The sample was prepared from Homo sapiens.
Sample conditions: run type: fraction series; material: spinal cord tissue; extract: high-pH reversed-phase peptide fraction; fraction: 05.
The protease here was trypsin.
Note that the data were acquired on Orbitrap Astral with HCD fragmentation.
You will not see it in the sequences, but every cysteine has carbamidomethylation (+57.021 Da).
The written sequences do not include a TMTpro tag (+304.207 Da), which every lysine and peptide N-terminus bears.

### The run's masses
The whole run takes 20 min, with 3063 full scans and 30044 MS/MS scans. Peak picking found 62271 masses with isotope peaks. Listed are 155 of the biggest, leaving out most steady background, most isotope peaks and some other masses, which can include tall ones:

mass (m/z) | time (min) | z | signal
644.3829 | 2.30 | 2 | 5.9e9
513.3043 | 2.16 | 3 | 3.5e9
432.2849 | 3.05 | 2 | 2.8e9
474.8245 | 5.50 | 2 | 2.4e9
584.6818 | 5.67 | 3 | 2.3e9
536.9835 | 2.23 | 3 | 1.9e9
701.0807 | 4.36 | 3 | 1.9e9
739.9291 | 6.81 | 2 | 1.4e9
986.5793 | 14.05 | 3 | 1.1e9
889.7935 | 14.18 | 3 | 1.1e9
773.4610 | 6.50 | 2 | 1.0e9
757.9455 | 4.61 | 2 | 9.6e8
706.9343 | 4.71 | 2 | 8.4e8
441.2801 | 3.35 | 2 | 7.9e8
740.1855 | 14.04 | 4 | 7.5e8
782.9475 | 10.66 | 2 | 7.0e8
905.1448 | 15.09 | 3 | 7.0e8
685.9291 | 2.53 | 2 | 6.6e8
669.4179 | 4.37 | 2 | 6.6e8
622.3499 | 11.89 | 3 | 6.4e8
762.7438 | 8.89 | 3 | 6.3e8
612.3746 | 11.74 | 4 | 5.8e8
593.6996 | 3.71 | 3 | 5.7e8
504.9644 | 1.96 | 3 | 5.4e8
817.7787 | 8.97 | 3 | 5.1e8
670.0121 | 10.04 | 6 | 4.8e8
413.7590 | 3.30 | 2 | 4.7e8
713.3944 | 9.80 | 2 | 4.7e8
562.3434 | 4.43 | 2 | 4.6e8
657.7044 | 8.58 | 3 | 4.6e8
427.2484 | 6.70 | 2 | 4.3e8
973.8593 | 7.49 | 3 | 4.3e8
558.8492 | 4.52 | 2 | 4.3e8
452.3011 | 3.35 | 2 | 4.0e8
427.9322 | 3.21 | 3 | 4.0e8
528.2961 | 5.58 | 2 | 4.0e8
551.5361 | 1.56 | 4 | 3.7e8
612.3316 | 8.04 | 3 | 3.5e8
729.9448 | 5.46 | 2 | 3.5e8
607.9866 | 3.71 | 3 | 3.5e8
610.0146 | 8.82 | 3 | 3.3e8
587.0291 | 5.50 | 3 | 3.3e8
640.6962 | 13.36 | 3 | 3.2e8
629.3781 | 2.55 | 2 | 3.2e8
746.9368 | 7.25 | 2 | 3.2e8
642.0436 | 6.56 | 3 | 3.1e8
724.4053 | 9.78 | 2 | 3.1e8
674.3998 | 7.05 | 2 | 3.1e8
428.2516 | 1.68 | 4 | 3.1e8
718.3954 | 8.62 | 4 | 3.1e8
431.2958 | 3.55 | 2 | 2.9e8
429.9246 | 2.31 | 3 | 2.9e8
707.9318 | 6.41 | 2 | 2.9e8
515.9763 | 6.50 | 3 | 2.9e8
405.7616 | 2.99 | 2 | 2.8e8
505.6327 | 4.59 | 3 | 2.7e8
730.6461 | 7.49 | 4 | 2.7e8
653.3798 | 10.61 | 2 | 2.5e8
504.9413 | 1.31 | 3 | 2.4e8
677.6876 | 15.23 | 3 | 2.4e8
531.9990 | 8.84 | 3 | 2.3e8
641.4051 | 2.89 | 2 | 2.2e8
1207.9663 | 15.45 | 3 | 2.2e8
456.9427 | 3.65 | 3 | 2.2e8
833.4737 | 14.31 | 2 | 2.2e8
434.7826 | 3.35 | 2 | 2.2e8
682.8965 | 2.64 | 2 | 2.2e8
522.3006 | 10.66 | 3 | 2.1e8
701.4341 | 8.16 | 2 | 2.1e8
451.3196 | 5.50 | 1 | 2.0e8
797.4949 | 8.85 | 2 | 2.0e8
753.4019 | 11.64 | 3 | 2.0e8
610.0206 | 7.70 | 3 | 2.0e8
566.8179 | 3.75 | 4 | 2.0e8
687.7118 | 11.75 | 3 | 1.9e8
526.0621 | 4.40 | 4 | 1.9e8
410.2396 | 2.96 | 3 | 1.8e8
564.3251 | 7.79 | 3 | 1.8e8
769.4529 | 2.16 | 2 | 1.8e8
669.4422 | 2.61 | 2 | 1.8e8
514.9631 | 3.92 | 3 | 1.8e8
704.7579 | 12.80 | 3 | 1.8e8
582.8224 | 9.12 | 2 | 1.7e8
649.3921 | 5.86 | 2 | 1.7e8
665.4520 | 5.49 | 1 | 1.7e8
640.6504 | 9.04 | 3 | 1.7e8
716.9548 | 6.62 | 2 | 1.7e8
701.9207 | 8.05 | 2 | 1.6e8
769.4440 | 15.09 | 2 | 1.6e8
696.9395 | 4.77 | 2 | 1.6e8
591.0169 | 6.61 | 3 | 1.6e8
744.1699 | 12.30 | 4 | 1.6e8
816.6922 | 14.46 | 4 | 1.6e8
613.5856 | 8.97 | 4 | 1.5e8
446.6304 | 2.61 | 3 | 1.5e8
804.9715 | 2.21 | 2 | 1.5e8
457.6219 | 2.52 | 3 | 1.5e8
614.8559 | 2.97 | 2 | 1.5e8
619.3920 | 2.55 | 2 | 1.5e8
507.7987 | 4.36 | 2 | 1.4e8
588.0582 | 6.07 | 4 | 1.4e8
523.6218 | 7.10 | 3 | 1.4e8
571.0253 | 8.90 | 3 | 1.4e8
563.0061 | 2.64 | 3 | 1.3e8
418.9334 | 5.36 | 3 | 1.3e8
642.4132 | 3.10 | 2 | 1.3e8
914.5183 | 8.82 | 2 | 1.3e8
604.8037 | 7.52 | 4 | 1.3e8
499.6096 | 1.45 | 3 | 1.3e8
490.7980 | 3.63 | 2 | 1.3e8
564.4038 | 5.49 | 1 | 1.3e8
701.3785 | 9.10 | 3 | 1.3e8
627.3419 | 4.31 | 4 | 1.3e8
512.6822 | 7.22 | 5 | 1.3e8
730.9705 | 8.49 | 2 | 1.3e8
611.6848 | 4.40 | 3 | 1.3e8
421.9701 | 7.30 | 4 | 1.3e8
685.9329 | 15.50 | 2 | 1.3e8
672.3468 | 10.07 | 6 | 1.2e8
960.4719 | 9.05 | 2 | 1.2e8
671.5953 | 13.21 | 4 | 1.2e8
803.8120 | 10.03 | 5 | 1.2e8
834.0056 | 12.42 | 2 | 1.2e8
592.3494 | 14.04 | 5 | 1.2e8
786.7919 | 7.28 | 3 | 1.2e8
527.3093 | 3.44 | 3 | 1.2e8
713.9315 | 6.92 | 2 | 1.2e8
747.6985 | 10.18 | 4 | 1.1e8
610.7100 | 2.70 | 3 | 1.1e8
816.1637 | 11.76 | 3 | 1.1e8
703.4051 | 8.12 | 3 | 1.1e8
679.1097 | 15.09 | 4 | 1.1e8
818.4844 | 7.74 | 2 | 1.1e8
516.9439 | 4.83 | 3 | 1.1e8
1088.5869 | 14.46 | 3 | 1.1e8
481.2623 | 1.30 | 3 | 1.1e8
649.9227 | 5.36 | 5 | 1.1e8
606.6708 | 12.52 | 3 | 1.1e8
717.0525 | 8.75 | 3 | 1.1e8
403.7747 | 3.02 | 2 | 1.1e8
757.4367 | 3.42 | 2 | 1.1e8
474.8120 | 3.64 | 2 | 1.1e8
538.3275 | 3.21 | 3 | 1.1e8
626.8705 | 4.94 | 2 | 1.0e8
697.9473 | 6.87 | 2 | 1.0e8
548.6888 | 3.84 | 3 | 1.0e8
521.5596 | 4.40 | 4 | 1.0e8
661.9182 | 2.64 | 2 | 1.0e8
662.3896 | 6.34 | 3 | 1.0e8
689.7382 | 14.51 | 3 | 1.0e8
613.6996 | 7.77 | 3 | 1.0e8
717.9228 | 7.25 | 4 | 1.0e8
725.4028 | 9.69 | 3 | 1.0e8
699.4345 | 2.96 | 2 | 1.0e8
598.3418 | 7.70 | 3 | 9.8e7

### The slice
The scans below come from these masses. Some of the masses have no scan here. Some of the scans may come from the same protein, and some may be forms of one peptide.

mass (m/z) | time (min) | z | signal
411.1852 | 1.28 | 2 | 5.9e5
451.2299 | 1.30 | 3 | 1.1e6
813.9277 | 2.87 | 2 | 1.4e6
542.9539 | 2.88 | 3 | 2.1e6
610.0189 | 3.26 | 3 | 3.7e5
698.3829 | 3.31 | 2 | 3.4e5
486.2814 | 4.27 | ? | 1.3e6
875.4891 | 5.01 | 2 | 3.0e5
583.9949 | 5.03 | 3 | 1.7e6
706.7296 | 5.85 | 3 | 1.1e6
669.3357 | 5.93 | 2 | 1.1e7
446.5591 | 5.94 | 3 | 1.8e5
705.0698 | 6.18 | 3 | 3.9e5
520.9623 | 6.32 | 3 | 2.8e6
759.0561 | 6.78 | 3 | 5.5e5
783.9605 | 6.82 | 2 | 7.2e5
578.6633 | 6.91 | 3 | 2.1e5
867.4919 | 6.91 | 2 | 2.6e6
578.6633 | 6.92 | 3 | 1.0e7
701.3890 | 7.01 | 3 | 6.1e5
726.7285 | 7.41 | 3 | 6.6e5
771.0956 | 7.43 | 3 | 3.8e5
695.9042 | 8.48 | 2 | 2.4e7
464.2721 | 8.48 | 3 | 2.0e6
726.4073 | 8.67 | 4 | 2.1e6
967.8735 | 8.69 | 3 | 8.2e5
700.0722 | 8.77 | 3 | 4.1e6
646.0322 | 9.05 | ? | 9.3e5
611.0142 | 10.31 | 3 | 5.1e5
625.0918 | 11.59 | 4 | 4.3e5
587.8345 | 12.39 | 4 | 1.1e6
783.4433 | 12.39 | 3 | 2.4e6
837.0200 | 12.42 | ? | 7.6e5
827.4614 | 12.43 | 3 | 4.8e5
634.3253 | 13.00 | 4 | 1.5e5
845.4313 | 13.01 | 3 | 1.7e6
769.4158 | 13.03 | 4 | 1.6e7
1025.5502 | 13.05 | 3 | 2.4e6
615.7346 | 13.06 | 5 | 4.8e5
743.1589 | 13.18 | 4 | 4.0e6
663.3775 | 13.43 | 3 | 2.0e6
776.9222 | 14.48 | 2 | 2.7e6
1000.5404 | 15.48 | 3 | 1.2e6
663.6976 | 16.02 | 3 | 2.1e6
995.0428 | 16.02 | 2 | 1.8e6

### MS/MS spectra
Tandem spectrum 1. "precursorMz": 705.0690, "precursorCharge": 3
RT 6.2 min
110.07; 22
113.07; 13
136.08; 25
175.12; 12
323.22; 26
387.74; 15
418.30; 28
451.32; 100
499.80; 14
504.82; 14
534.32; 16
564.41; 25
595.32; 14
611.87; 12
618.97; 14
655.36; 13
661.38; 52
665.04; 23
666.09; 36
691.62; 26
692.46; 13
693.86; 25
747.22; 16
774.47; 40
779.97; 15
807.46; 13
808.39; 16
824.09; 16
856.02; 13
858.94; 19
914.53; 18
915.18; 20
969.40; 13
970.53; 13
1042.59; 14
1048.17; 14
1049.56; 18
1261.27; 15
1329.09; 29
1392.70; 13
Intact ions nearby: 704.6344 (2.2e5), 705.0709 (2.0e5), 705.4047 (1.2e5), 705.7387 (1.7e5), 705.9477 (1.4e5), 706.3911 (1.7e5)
Interpreted peaks:
451.32	y1
661.38	b3
774.47	b4
418.30	b1
564.41	y2
595.32	b7-NH3²⁺
1042.59	b6-NH3
692.46	y3
Leading candidate: INEIRQ(+0.98)M(+15.99)SGAQIK [probable]

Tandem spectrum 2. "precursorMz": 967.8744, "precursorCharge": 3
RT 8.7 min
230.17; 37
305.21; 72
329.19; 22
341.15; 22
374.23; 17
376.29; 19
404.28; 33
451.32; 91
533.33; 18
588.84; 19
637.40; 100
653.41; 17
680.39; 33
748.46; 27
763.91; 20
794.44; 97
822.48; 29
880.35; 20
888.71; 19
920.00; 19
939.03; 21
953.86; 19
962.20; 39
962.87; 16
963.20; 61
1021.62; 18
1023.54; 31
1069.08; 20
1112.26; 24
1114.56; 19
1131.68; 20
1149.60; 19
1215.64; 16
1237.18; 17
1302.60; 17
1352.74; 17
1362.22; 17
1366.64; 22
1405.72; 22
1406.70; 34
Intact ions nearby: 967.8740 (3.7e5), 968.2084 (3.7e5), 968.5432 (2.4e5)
Interpreted peaks:
637.40	y2
794.44	b4
451.32	y1
305.21	intact tag
962.20	p-NH3³⁺
1406.70	y10
680.39	b3
404.28	b1
822.48	y4
748.46	b7²⁺
939.03	b11-NH3²⁺
1069.08	b14²⁺
376.29	a1
920.00	y11²⁺
533.33	b2
Leading candidate: VEFNIRKPN(+0.98)EGADGQWK [favoured]; or VEFNIR(+0.98)KPNEGADGQWK [outside chance]
The peaks do not settle the modification site.

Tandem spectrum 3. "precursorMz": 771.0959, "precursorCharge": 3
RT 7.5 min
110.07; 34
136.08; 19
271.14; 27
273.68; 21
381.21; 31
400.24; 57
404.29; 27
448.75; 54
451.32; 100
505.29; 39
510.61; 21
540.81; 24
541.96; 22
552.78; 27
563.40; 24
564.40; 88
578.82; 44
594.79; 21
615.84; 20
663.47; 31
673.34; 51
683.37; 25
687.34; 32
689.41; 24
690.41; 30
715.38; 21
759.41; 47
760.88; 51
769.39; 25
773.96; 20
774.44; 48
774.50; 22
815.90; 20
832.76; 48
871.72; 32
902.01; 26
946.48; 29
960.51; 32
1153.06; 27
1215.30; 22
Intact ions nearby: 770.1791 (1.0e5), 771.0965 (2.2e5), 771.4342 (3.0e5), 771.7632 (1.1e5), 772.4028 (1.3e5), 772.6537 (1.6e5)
Interpreted peaks:
451.32	y1
564.40	y2
448.75	b6-H2O²⁺
578.82	b8²⁺
505.29	b7-H2O²⁺
110.07	immonium H
687.34	b10²⁺
663.47	y3
690.41	b4
774.50	y4-NH3
815.90	b12-H2O²⁺
Leading candidate: IQSGHSLEGCFQVIK [secure]

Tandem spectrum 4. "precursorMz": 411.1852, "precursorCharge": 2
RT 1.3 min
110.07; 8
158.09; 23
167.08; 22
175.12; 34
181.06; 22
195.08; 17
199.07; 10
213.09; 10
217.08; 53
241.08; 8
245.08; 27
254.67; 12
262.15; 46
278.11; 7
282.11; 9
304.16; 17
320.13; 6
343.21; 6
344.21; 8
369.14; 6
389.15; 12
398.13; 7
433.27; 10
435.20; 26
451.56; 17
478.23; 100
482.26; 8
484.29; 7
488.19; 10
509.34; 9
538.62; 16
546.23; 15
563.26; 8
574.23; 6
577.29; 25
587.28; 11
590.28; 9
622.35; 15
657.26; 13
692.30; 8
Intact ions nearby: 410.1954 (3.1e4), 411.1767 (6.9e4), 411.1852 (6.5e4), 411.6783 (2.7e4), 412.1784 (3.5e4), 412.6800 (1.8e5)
Interpreted peaks: no ion series assigned
Leading candidate: unassigned

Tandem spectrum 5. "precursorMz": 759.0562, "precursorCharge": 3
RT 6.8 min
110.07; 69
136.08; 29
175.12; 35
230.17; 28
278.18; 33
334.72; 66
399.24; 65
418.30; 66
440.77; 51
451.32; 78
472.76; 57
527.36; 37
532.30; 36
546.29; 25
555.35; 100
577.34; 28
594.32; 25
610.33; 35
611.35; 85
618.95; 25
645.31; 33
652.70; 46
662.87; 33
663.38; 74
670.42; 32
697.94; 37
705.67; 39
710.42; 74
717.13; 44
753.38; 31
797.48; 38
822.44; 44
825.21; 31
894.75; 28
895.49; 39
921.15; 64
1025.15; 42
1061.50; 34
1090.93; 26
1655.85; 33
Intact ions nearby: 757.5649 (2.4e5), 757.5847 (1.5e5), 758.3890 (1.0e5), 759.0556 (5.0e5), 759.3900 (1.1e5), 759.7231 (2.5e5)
Interpreted peaks:
555.35	b2
611.35	y2
451.32	y1
710.42	y3
110.07	immonium H
334.72	b3²⁺
418.30	b1
399.24	b4²⁺
472.76	b5²⁺
895.49	y5
797.48	b4
527.36	a2
278.18	b2²⁺
546.29	b6²⁺
594.32	y2-NH3
Leading candidate: LHLEM(+15.99)FCEGQVCK [secure]

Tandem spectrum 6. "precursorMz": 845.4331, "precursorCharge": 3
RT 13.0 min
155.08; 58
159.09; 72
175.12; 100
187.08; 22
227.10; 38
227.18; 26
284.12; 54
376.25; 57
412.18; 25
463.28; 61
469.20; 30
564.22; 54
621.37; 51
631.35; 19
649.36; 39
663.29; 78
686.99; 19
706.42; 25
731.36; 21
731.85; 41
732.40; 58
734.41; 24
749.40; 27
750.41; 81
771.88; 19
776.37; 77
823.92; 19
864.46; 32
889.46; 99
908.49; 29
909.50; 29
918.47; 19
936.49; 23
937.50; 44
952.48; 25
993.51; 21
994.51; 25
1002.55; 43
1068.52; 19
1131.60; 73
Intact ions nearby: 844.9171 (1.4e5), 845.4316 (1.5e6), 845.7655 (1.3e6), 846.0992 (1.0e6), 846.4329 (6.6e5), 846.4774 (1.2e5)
Interpreted peaks:
175.12	y1
889.46	y7
750.41	b4
663.29	y5
776.37	y6
159.09	immonium W
463.28	b2
732.40	b4-H2O
155.08	internal GP
376.25	b1
564.22	y4
284.12	internal GPE
621.37	a3
649.36	b3
227.10	internal PE
469.20	internal PEGQG
909.50	a5 13C
908.49	a5
227.18	internal IL
412.18	internal PEGQ
994.51	b6 13C
936.49	b5
993.51	b6
918.47	b5-H2O
631.35	b3-H2O
Leading candidate: ASWTWGPEGQGAILLVNCDR [secure]

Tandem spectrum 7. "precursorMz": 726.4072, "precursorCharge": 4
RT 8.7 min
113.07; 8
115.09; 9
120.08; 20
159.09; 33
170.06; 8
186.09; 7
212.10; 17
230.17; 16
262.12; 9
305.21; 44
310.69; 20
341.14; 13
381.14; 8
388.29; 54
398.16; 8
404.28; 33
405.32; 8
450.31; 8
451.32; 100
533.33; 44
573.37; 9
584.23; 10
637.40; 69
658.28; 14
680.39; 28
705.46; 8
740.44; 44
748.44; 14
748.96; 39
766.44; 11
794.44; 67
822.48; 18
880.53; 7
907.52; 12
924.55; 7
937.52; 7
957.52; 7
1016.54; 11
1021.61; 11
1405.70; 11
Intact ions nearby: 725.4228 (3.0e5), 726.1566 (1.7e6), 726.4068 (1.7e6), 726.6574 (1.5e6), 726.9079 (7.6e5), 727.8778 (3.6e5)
Interpreted peaks:
451.32	y1
637.40	y2
794.44	b4
533.33	b2
305.21	intact tag
404.28	b1
159.09	immonium W
680.39	b3
310.69	y2-NH3²⁺
120.08	immonium F
822.48	y4
907.52	b5
766.44	a4
262.12	internal FN
186.09	internal GQ
Leading candidate: VEFNIRKPN(+0.98)EGADGQWK with an M+1 precursor [favoured]

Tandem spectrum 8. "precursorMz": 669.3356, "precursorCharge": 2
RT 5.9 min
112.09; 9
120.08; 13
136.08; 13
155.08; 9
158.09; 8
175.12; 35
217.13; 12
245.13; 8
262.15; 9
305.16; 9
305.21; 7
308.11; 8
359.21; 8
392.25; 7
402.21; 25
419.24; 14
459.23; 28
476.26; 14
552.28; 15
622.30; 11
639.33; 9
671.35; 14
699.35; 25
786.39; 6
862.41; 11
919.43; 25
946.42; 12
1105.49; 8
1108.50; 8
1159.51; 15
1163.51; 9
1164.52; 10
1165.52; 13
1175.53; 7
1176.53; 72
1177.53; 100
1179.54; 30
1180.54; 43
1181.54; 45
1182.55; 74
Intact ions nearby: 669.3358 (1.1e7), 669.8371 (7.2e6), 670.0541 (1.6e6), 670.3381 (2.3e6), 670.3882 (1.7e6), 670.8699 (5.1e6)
Interpreted peaks:
175.12	y1
459.23	y4-NH3
699.35	b3
919.43	b5
402.21	y3-NH3
552.28	b2
419.24	y3
476.26	y4
671.35	a3
136.08	immonium Y
120.08	immonium F
946.42	y7
862.41	b4
622.30	y5-NH3
639.33	y5
112.09	immonium R-NH3
305.16	y2-NH3
158.09	y1-NH3
392.25	b1
305.21	intact tag
786.39	y6
Leading candidate: SCFYGPFR [secure]

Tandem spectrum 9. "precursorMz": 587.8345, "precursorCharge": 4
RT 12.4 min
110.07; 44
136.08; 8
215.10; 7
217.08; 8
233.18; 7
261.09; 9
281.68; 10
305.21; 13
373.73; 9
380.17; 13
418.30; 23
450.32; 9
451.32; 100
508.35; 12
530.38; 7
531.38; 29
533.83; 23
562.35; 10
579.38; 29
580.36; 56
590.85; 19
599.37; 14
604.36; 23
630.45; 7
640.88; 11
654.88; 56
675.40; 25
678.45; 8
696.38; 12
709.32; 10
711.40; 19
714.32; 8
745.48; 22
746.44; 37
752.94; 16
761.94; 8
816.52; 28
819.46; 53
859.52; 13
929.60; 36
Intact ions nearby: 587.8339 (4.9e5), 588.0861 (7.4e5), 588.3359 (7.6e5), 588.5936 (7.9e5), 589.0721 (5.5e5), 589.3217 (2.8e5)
Interpreted peaks:
451.32	y1
580.36	y2
654.88	b9²⁺
819.46	b12²⁺
110.07	immonium H
929.60	b6
531.38	b2
816.52	b5
533.83	b7²⁺
418.30	b1
745.48	b4
711.40	y3
590.85	b8²⁺
752.94	b11-H2O²⁺
305.21	intact tag
380.17	internal HNQ
562.35	y2-H2O
281.68	y2-H2O²⁺
261.09	internal ME
761.94	b11²⁺
217.08	internal TD
630.45	b3
215.10	internal VD
Leading candidate: LLVDAIHNQLTDMEK [secure]
Probably mixed in: GLEAALVYVENAHVAGK [z=4] - y3 579.38, b3 604.36, b4 675.40, y4 678.45, b5 746.44, b6 859.52

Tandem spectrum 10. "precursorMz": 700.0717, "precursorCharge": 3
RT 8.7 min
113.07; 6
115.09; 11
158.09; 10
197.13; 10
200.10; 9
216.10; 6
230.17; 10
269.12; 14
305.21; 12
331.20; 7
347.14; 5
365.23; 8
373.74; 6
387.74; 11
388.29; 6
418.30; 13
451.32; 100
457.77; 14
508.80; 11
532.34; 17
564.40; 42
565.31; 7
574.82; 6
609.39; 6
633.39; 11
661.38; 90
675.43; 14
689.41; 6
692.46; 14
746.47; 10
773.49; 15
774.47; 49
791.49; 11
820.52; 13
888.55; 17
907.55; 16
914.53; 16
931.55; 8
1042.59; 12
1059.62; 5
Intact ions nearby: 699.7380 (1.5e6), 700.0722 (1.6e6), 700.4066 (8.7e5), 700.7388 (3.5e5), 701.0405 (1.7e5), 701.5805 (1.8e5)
Interpreted peaks:
451.32	y1
661.38	b3
774.47	b4
564.40	y2
532.34	b2
907.55	y6
692.46	y3
675.43	y3-NH3
418.30	b1
820.52	y5
1042.59	b6-NH3
305.21	intact tag
633.39	a3
746.47	y4-NH3
200.10	internal AQ
216.10	internal SGA
373.74	y4-NH3²⁺
1059.62	b6
347.14	internal MSGA
Leading candidate: INEIRQ(+0.98)MSGAQIK with an M+1 precursor [probable]

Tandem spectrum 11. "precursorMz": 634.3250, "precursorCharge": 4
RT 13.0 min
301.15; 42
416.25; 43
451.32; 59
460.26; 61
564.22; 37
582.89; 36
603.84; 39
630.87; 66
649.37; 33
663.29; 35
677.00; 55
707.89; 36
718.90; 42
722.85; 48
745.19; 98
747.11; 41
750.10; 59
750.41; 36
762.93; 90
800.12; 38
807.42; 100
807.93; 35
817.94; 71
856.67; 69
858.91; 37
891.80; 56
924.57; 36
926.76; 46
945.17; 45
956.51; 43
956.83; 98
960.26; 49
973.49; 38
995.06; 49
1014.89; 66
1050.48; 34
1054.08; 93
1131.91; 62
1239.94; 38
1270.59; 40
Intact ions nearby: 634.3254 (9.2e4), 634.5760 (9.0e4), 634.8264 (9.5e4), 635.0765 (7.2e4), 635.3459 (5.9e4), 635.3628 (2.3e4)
Same neutral mass as scan 6, at another charge and at about the same time. Recurring here: scan 6's b3, b4, y4 and y5.
Interpreted peaks:
564.22	y4
750.41	b4
663.29	y5
649.37	b3
Leading candidate: ASWTWGPEGQGAILLVNCDR [uncertain]

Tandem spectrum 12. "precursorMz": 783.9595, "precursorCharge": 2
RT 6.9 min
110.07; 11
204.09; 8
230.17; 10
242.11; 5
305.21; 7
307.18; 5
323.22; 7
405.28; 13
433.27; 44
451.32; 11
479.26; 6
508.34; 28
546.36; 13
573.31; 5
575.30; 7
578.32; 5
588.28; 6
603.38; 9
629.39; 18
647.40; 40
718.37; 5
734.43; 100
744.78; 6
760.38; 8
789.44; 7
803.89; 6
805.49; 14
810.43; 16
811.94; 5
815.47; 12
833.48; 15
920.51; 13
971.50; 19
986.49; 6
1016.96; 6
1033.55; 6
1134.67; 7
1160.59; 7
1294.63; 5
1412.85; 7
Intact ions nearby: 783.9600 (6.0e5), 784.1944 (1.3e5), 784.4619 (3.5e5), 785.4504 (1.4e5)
Interpreted peaks:
734.43	y4
433.27	b1
647.40	b3
508.34	y2
629.39	b3-H2O
833.48	b4
805.49	a4
920.51	y5
405.28	a1
546.36	b2
815.47	b4-H2O
451.32	y1
305.21	intact tag
Leading candidate: QLTWPEGK [secure]

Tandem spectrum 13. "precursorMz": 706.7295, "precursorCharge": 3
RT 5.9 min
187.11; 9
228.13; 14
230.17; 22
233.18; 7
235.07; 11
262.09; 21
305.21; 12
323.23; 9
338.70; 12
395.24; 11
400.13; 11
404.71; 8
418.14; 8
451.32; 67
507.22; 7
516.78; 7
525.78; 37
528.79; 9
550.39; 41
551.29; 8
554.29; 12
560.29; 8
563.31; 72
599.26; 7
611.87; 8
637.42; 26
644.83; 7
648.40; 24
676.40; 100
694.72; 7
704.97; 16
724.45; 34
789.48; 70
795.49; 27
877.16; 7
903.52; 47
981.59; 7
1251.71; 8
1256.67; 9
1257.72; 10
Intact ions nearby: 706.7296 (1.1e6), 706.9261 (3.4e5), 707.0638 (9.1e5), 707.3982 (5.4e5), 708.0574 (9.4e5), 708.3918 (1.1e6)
Interpreted peaks:
676.40	b4
563.31	b3
789.48	b5
451.32	y1
903.52	b6
550.39	y2
724.45	y4
795.49	y5
637.42	y3
648.40	a4
262.09	internal NM(+15.99)
228.13	internal NI
305.21	intact tag
235.07	internal M(+15.99)S
187.11	internal SV
981.59	y7
Leading candidate: SGNIINM(+15.99)SSVASSVK [secure]

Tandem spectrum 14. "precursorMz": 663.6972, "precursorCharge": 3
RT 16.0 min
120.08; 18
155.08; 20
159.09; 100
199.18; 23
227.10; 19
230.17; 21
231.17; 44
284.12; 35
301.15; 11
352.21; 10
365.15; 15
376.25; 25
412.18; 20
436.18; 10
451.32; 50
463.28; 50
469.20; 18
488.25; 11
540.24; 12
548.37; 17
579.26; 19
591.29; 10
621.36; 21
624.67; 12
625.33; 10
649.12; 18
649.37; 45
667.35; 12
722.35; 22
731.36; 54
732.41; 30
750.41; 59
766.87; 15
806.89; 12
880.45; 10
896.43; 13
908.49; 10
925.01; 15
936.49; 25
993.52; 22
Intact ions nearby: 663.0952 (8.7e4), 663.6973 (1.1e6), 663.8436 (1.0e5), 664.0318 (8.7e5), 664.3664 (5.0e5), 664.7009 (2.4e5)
Compared with scan 6, this peptide measures about 545.21 Da lighter. The peaks in common include scan 6's b1, b2, b3, b4 and b5. Shifted by that mass: scan 6's y6 to 231.17 (y2 here).
Interpreted peaks:
159.09	immonium W
750.41	b4
463.28	b2
649.37	b3
231.17	y2
284.12	internal GPE
376.25	b1
936.49	b5
621.36	a3
412.18	internal PEGQ
155.08	internal GP
227.10	internal PE
469.20	internal PEGQG
540.24	internal PEGQGA
908.49	a5
Leading candidate: ASWTWGPEGQGAILLV [probable]

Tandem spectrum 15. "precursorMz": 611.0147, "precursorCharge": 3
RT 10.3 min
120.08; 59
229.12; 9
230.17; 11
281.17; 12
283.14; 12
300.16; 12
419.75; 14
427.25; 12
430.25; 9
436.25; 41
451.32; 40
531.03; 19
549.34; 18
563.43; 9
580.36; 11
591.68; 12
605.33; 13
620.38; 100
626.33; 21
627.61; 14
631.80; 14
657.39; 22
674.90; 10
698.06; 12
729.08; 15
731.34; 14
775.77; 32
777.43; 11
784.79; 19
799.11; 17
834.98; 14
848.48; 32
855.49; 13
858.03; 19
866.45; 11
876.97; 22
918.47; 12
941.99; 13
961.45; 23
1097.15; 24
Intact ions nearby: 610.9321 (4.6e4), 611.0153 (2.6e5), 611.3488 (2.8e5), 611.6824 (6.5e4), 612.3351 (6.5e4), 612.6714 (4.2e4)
Interpreted peaks:
620.38	b3
120.08	immonium F
436.25	b1
451.32	y1
848.48	b5
549.34	b2
855.49	y4
605.33	p-NH3³⁺
300.16	internal ALD
580.36	y2
229.12	internal LD
Leading candidate: MLALDQFQEK [secure]

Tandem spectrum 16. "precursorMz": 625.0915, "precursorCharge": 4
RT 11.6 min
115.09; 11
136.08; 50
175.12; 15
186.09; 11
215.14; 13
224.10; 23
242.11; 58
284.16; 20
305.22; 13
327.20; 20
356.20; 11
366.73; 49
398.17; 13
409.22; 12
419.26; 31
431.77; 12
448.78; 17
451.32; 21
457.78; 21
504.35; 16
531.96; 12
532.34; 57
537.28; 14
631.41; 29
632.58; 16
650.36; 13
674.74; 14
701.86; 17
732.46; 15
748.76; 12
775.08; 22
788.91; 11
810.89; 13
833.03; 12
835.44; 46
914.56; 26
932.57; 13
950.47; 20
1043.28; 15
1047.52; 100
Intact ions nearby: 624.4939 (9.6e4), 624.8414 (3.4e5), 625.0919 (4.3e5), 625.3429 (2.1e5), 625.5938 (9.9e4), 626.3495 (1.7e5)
Interpreted peaks:
1047.52	y9
242.11	internal PSG
532.34	b2
136.08	immonium Y
835.44	y7
419.26	b1
631.41	b3
914.56	b6-H2O
224.10	internal PSG-H2O
950.47	y8
504.35	a2
732.46	b4
175.12	y1
537.28	y4
398.17	internal PDGQ
305.22	intact tag
932.57	b6
215.14	internal TI
650.36	y5
409.22	y3
186.09	internal GQ
Leading candidate: NLVTISYPSGIPDGQLQAYR with an M+1 precursor [secure]

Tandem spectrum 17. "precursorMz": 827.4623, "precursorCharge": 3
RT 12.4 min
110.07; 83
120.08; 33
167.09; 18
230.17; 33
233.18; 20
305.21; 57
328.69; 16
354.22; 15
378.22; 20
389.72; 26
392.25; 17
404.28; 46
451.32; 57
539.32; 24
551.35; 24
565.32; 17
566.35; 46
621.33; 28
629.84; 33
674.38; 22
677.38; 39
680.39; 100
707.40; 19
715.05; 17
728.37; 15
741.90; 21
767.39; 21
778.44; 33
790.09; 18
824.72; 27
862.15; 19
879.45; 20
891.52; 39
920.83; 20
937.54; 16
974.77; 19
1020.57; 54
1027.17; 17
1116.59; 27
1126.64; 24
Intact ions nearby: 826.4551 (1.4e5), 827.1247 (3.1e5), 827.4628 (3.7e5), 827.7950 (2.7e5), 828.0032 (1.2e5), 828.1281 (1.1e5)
Interpreted peaks:
110.07	immonium H
305.21	intact tag
451.32	y1
1020.57	b7
566.35	y2
891.52	b6
677.38	b10-H2O²⁺
120.08	immonium F
778.44	b5
629.84	b9²⁺
539.32	b2
741.90	b11-NH3²⁺
707.40	b4
392.25	b1
Leading candidate: SFPAAIEHTIQWARDK with an M+2 precursor [probable]; or SFPAAIEHTIQ(+0.98)WARDK with an M+1 precursor [outside chance]
Deamidation and a 13C precursor both add about 1 Da.

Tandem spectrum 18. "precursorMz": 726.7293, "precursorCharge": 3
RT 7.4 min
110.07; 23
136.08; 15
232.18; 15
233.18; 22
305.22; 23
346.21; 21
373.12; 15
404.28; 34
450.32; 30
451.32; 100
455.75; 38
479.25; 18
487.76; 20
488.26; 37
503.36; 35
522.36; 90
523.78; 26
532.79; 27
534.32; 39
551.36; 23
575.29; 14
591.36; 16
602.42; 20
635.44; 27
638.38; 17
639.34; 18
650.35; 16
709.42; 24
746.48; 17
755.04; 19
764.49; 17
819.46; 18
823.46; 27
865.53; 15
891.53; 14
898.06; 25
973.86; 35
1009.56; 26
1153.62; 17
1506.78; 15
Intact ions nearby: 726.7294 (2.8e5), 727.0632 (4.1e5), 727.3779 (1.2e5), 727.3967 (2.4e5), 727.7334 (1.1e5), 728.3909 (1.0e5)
Interpreted peaks:
451.32	y1
522.36	y2
404.28	b1
823.46	b5
635.44	y3
709.42	b4
305.22	intact tag
551.36	b2
638.38	b3
1153.62	b9
746.48	y4-H2O
764.49	y4
865.53	y5
Leading candidate: VFSANSTAACTELAK [secure]

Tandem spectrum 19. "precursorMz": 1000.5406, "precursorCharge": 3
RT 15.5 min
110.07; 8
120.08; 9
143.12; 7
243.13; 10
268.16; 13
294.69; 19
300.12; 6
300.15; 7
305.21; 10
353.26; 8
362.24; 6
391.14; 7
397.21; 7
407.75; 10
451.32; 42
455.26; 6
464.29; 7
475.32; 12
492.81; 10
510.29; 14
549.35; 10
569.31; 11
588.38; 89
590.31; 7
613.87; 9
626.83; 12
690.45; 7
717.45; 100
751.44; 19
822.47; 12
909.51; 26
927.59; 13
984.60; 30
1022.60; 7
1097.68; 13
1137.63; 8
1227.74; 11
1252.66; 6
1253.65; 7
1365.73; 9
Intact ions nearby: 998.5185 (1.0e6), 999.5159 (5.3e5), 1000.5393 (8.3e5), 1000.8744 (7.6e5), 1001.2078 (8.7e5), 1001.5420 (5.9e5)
Interpreted peaks:
717.45	b4
588.38	y2
451.32	y1
984.60	b7
909.51	y5
751.44	y3
294.69	y2²⁺
510.29	internal PLGLE
268.16	internal PLG
927.59	b6
1097.68	b8
626.83	y8²⁺
475.32	b2
822.47	y4
569.31	y7²⁺
243.13	internal LE
305.21	intact tag
1365.73	y9
120.08	immonium F
110.07	immonium H
1137.63	y7
300.15	internal GLE
1253.65	y8 13C
1022.60	y6
362.24	b1
1252.66	y8
455.26	y5²⁺
Leading candidate: GLLEPLGLECTFIDDISAYHK [secure]

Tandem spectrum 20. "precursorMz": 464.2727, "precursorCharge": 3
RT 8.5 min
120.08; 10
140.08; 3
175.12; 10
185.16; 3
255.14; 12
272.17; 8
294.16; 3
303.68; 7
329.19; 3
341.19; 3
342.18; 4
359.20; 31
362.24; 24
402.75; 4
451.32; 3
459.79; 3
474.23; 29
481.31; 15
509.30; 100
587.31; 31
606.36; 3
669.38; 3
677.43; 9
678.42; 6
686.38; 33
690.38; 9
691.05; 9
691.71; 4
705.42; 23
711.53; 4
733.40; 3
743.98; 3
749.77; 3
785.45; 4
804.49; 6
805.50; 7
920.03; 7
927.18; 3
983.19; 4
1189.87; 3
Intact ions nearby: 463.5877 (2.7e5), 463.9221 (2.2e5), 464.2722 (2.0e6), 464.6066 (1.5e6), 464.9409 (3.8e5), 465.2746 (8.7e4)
Interpreted peaks:
509.30	b2
686.38	y6
359.20	y3
587.31	y5
474.23	y4
362.24	b1
705.42	b4
481.31	a2
255.14	y2-NH3
120.08	immonium F
175.12	y1
677.43	a4
272.17	y2
804.49	b5
342.18	y3-NH3
785.45	y7
606.36	b3
341.19	y3-H2O
294.16	y5²⁺
Leading candidate: GFPVVLDSPR [secure]

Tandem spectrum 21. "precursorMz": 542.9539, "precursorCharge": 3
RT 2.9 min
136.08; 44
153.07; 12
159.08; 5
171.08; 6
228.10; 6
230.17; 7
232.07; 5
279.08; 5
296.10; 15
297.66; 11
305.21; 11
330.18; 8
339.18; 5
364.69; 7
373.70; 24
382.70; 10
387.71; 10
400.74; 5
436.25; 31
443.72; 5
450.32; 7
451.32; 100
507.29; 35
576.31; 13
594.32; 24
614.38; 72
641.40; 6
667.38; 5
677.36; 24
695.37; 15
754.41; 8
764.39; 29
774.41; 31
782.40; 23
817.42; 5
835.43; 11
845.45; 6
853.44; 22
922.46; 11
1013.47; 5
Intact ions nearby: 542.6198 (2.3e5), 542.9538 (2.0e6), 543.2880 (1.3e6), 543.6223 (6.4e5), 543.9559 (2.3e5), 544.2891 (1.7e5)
Interpreted peaks:
451.32	y1
614.38	y2
136.08	immonium Y
507.29	b2
774.41	y3
436.25	b1
764.39	b5-H2O
677.36	b4-H2O
594.32	b3
782.40	b5
853.44	b6
695.37	b4
576.31	b3-H2O
305.21	intact tag
835.43	b6-H2O
387.71	y3²⁺
754.41	a5
845.45	y4
1013.47	b7
232.07	internal AC
667.38	a4
159.08	internal AS
Leading candidate: MASTSACYK [secure]

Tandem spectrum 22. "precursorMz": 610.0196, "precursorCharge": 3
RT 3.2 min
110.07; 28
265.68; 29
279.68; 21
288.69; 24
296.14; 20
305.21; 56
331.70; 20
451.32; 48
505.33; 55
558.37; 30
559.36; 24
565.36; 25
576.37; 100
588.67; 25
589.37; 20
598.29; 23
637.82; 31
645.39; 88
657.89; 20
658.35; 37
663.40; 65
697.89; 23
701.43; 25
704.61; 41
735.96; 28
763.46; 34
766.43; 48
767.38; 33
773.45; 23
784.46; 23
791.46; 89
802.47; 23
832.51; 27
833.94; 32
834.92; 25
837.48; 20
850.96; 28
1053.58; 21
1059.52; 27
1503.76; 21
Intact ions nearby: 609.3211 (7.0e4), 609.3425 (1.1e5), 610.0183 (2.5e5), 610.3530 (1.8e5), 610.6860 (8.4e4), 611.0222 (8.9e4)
Interpreted peaks:
576.37	b3
791.46	b5
645.39	b4-H2O
663.40	b4
305.21	intact tag
505.33	b2
766.43	y4
451.32	y1
763.46	a5
565.36	y2
773.45	b5-H2O
837.48	y5
331.70	y3-NH3²⁺
Leading candidate: VTASQLSASNNK [secure]

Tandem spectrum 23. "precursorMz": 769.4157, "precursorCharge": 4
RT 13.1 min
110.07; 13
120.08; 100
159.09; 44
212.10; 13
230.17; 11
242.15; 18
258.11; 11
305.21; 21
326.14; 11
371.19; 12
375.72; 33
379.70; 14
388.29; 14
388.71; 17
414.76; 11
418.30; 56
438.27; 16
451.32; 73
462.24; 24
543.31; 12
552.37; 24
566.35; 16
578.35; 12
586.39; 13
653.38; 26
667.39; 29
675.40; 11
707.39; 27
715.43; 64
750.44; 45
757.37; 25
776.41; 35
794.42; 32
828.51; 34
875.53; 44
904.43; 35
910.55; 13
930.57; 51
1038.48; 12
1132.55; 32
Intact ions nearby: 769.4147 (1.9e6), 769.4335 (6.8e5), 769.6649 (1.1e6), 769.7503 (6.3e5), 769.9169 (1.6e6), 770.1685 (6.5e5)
Interpreted peaks:
451.32	y1
715.43	b4
418.30	b1
750.44	y4
159.09	immonium W
828.51	b5
375.72	y4²⁺
653.38	y3
305.21	intact tag
566.35	y2
110.07	immonium H
586.39	b3
371.19	internal ELQ
Leading candidate: LPAELQELPGLSHQYWSAPSDK [probable]

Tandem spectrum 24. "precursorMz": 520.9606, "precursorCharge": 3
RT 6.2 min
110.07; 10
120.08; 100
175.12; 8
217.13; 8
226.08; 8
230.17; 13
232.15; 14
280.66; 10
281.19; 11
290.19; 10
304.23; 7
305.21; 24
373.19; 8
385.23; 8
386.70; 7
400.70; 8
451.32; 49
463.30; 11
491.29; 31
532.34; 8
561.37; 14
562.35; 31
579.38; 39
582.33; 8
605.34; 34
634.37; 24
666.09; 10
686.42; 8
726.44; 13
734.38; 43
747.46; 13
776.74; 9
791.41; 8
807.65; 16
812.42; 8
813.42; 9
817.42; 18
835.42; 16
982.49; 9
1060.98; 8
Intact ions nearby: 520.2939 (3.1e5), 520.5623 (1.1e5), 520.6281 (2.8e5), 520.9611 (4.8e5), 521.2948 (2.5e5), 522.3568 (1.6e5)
Interpreted peaks:
120.08	immonium F
451.32	y1
734.38	b3
579.38	y2
605.34	b2
562.35	y2-NH3
491.29	b1
305.21	intact tag
817.42	b4-H2O
835.42	b4
561.37	y2-H2O
726.44	y3
463.30	a1
290.19	y2²⁺
982.49	b5
Leading candidate: WNETFQK [secure]

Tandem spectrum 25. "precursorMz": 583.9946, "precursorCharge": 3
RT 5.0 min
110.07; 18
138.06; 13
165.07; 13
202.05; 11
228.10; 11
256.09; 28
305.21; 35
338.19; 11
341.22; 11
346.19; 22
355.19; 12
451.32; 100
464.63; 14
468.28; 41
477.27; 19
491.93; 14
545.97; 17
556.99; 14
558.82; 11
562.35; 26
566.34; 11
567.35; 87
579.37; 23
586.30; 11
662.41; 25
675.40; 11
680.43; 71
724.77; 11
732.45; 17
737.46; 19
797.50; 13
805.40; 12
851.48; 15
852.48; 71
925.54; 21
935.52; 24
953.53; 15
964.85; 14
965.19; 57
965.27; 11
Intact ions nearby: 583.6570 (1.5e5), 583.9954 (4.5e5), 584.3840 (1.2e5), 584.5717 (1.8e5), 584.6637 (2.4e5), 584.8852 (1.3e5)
Interpreted peaks:
451.32	y1
567.35	b2
680.43	b3
852.48	b5
468.28	b1
305.21	intact tag
562.35	y2-NH3
662.41	b3-H2O
935.52	b6-H2O
579.37	y2
925.54	a6
737.46	b4
953.53	b6
355.19	y3-NH3²⁺
Leading candidate: YVLGDTAM(+15.99)QK [secure]

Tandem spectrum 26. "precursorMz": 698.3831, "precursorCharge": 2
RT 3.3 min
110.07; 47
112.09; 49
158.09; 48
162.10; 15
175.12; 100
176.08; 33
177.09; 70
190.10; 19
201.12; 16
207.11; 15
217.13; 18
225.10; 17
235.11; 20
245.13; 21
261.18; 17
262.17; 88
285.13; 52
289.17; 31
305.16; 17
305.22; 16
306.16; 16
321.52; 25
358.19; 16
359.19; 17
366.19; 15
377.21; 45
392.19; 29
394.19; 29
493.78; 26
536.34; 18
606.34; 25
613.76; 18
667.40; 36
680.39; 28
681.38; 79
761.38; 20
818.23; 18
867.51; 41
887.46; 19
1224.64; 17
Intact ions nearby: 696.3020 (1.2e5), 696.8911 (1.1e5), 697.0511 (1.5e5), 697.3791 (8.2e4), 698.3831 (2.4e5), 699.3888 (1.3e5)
Interpreted peaks: no ion series assigned
Leading candidate: no reliable match

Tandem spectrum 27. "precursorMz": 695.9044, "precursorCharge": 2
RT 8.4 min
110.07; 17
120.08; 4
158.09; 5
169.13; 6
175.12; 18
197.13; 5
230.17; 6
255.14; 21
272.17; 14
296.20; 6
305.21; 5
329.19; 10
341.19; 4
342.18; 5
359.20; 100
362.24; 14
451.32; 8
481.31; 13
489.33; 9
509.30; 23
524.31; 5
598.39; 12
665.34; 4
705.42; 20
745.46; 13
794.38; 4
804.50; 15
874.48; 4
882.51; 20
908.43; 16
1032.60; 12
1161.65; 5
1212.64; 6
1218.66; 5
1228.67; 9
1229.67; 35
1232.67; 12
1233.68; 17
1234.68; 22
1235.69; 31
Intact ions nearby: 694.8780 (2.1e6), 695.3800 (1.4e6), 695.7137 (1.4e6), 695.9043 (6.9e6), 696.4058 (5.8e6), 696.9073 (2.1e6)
Same neutral mass as scan 20, at another charge and at about the same time. Shared peaks include scan 20's b1, b2, b4, b5, y1, y2 and y3.
Interpreted peaks:
359.20	y3
509.30	b2
255.14	y2-NH3
882.51	y8
705.42	b4
175.12	y1
804.50	b5
272.17	y2
362.24	b1
481.31	a2
1032.60	b7
296.20	internal PVV
169.13	internal PV-CO
342.18	y3-NH3
197.13	internal PV
305.21	intact tag
158.09	y1-NH3
524.31	internal PVVLD
120.08	immonium F
341.19	y3-H2O
Leading candidate: GFPVVLDSPR [secure]

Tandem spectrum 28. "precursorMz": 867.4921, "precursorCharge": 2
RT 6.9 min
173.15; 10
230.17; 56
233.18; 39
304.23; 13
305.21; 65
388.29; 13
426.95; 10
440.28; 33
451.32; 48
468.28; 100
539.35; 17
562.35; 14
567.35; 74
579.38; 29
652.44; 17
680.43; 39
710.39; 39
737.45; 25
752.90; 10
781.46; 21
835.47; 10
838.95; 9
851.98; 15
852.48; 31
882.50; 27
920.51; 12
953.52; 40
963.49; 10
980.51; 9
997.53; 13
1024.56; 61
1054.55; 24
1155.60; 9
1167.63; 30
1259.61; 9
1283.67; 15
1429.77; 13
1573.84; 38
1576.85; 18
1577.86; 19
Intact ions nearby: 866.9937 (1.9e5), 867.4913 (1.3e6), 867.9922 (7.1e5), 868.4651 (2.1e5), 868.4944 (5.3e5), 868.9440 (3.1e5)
Compared with scan 25, this peptide measures about 15.99 Da lighter. Recurring here: that scan's b1, b2, b3, b4, b5, b6, y1 and y2.
Interpreted peaks:
468.28	b1
567.35	b2
305.21	intact tag
1024.56	b7
451.32	y1
953.52	b6
680.43	b3
440.28	a1
852.48	b5
1167.63	y8
579.38	y2
882.50	y5
737.45	b4
1054.55	y7
781.46	y4
539.35	a2
652.44	a3
1283.67	b9
562.35	y2-NH3
997.53	y6
1155.60	b8
980.51	y6-NH3
Leading candidate: YVLGDTAMQK [secure]

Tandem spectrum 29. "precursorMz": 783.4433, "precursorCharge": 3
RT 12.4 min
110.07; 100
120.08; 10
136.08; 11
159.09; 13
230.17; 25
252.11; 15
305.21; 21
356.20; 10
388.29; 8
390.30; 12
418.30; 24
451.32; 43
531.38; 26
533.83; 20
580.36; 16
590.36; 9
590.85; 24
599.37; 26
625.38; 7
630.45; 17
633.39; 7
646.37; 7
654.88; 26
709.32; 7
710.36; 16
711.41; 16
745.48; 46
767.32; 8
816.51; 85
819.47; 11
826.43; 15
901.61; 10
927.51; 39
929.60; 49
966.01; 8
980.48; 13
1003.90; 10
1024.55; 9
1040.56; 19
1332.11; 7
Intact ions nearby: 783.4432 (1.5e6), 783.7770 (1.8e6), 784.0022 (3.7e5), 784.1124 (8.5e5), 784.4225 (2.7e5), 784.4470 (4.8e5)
Same neutral mass as scan 9, at another charge and at about the same time. Recurring here: scan 9's b6, b7²⁺, b8²⁺, b9²⁺, b12²⁺, y1, y2 and y3.
Interpreted peaks:
110.07	immonium H
816.51	b5
929.60	b6
745.48	b4
451.32	y1
531.38	b2
654.88	b9²⁺
418.30	b1
590.85	b8²⁺
305.21	intact tag
533.83	b7²⁺
1040.56	y6
630.45	b3
580.36	y2
710.36	y9²⁺
711.41	y3
252.11	internal HN
826.43	y4
390.30	a1
819.47	b12²⁺
901.61	a6
356.20	internal NQL
966.01	y14²⁺
646.37	b9-NH3²⁺
Leading candidate: LLVDAIHNQLTDMEK [secure]

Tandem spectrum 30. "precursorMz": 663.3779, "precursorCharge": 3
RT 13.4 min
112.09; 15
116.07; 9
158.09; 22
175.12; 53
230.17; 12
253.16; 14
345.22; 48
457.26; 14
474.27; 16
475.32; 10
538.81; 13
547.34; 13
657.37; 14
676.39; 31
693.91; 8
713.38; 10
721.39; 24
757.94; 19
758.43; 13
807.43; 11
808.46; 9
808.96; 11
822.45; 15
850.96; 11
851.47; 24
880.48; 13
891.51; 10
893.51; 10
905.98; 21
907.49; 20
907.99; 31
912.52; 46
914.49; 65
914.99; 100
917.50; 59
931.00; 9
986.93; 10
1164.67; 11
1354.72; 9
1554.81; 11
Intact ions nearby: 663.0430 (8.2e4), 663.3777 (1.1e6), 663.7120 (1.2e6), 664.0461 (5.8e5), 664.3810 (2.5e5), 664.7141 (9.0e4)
Interpreted peaks:
175.12	y1
345.22	y3
912.52	y8
676.39	b3
721.39	y12²⁺
158.09	y1-NH3
757.94	b10²⁺
474.27	y4
112.09	immonium R-NH3
822.45	b11²⁺
657.37	p-H2O³⁺
538.81	b6²⁺
547.34	b2
807.43	b4
1164.67	y10-NH3
850.96	b12²⁺
Leading candidate: LEEMLRPLVEEGLR [secure]

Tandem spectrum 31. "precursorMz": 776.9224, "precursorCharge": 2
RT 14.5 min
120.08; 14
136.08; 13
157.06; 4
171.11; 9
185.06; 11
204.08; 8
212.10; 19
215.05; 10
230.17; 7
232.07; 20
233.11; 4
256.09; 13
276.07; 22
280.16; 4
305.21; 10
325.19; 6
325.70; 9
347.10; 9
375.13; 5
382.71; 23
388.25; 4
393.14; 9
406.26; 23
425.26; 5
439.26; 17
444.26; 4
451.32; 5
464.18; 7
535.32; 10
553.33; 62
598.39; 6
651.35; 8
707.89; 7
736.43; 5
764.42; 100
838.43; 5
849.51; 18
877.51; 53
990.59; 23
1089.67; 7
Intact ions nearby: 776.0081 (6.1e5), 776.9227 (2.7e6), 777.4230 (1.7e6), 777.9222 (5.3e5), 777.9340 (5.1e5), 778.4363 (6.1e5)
Interpreted peaks:
764.42	b4
553.33	b2
877.51	b5
406.26	b1
990.59	b6
276.07	internal CD
232.07	internal AC
212.10	internal PN
849.51	a5
120.08	immonium F
305.21	intact tag
535.32	b2-H2O
347.10	internal ACD
171.11	internal VA
393.14	y3
204.08	internal AC-CO
464.18	y4
325.19	internal PNL
375.13	y3-H2O
736.43	a4
233.11	y2
Leading candidate: TFPNLLVACDV [secure]

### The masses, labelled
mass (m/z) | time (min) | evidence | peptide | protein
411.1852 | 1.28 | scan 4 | unknown | -
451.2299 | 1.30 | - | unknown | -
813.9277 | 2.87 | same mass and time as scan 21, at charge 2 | MASTSACYK | PADI2
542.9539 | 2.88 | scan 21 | MASTSACYK | PADI2
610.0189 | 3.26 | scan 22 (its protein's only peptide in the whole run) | VTASQLSASNNK | CDC42BPA (rests on one peptide)
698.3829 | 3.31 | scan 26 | unknown | -
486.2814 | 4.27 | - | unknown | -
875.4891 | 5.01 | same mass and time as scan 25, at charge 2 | YVLGDTAM(+15.99)QK | UBA6
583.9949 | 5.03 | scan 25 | YVLGDTAM(+15.99)QK | UBA6
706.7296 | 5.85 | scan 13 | SGNIINM(+15.99)SSVASSVK | BDH2
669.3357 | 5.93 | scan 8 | SCFYGPFR | ALAD
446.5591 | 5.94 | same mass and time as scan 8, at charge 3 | SCFYGPFR | ALAD
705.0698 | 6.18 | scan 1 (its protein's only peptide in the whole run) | INEIRQ(+0.98)M(+15.99)SGAQIK | PCBP1 (or a close relative) (rests on one peptide)
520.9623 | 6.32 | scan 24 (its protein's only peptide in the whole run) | WNETFQK | SDR39U1 (rests on one peptide)
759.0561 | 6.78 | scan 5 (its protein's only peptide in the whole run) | LHLEM(+15.99)FCEGQVCK | RBP7 (rests on one peptide)
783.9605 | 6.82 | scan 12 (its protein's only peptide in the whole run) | QLTWPEGK | ALG12 (rests on one peptide)
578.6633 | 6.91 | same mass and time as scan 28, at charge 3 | YVLGDTAMQK | UBA6
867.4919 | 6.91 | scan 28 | YVLGDTAMQK | UBA6
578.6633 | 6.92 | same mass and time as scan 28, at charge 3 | YVLGDTAMQK | UBA6
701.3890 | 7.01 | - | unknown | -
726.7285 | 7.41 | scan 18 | VFSANSTAACTELAK | PRPSAP1
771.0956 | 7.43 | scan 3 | IQSGHSLEGCFQVIK | UBA6
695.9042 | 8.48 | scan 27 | GFPVVLDSPR | PADI2
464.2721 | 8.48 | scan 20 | GFPVVLDSPR | PADI2
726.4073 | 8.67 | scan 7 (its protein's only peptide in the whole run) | VEFNIRKPN(+0.98)EGADGQWK with an M+1 precursor (uncertain) | SERBP1, if the peptide is right (rests on one peptide)
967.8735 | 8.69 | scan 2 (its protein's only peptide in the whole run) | VEFNIRKPN(+0.98)EGADGQWK (site uncertain) | SERBP1 (rests on one peptide)
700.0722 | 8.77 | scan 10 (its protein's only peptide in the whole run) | INEIRQ(+0.98)MSGAQIK with an M+1 precursor | PCBP1 (or a close relative) (rests on one peptide)
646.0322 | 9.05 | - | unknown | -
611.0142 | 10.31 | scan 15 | MLALDQFQEK | UBA6
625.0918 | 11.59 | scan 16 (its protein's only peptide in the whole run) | NLVTISYPSGIPDGQLQAYR with an M+1 precursor | UFSP2 (rests on one peptide)
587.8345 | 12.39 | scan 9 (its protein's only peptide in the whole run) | LLVDAIHNQLTDMEK | UFSP2 (rests on one peptide)
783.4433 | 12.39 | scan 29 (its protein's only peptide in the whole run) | LLVDAIHNQLTDMEK | UFSP2 (rests on one peptide)
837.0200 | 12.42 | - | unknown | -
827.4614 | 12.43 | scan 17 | SFPAAIEHTIQWARDK with an M+2 precursor | UBA6
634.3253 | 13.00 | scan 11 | ASWTWGPEGQGAILLVNCDR (uncertain) | PADI2, if the peptide is right
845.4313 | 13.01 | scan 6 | ASWTWGPEGQGAILLVNCDR | PADI2
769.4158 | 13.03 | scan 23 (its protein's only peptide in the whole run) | LPAELQELPGLSHQYWSAPSDK | APEX1 (rests on one peptide)
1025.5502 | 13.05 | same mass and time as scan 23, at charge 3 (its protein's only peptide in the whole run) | LPAELQELPGLSHQYWSAPSDK | APEX1 (rests on one peptide)
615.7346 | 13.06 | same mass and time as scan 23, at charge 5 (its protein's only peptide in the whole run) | LPAELQELPGLSHQYWSAPSDK | APEX1 (rests on one peptide)
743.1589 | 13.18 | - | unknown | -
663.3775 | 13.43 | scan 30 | LEEMLRPLVEEGLR | ALAD
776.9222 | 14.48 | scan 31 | TFPNLLVACDV | ALAD
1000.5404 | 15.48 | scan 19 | GLLEPLGLECTFIDDISAYHK | PADI2
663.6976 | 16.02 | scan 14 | ASWTWGPEGQGAILLV | PADI2
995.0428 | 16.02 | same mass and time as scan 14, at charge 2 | ASWTWGPEGQGAILLV | PADI2

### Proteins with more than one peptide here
- Scans 3, 15, 17, 25 and 28: 4 peptides of Ubiquitin-like modifier-activating enzyme 6 (UBA6, A0AVT1). These scans cover residues 49-58, 329-338, 629-644 and 673-687 of its 1052 residues.
- Scans 6, 14, 19, 20, 21 and 27: 5 peptides of Protein-arginine deiminase type-2 (PADI2, Q9Y2J8). These scans cover residues 138-157, 364-373, 491-499 and 620-640 of its 665 residues. Scan 11 may belong here too.
- Scans 8, 30 and 31: 3 peptides of Delta-aminolevulinic acid dehydratase (ALAD, P13716). These scans cover residues 61-74, 111-121 and 202-209 of its 330 residues.
- Scans 9, 16 and 29: 2 peptides of Ufm1-specific protease 2 (UFSP2, Q9NUQ7). These scans cover residues 168-182 and 208-227 of its 469 residues.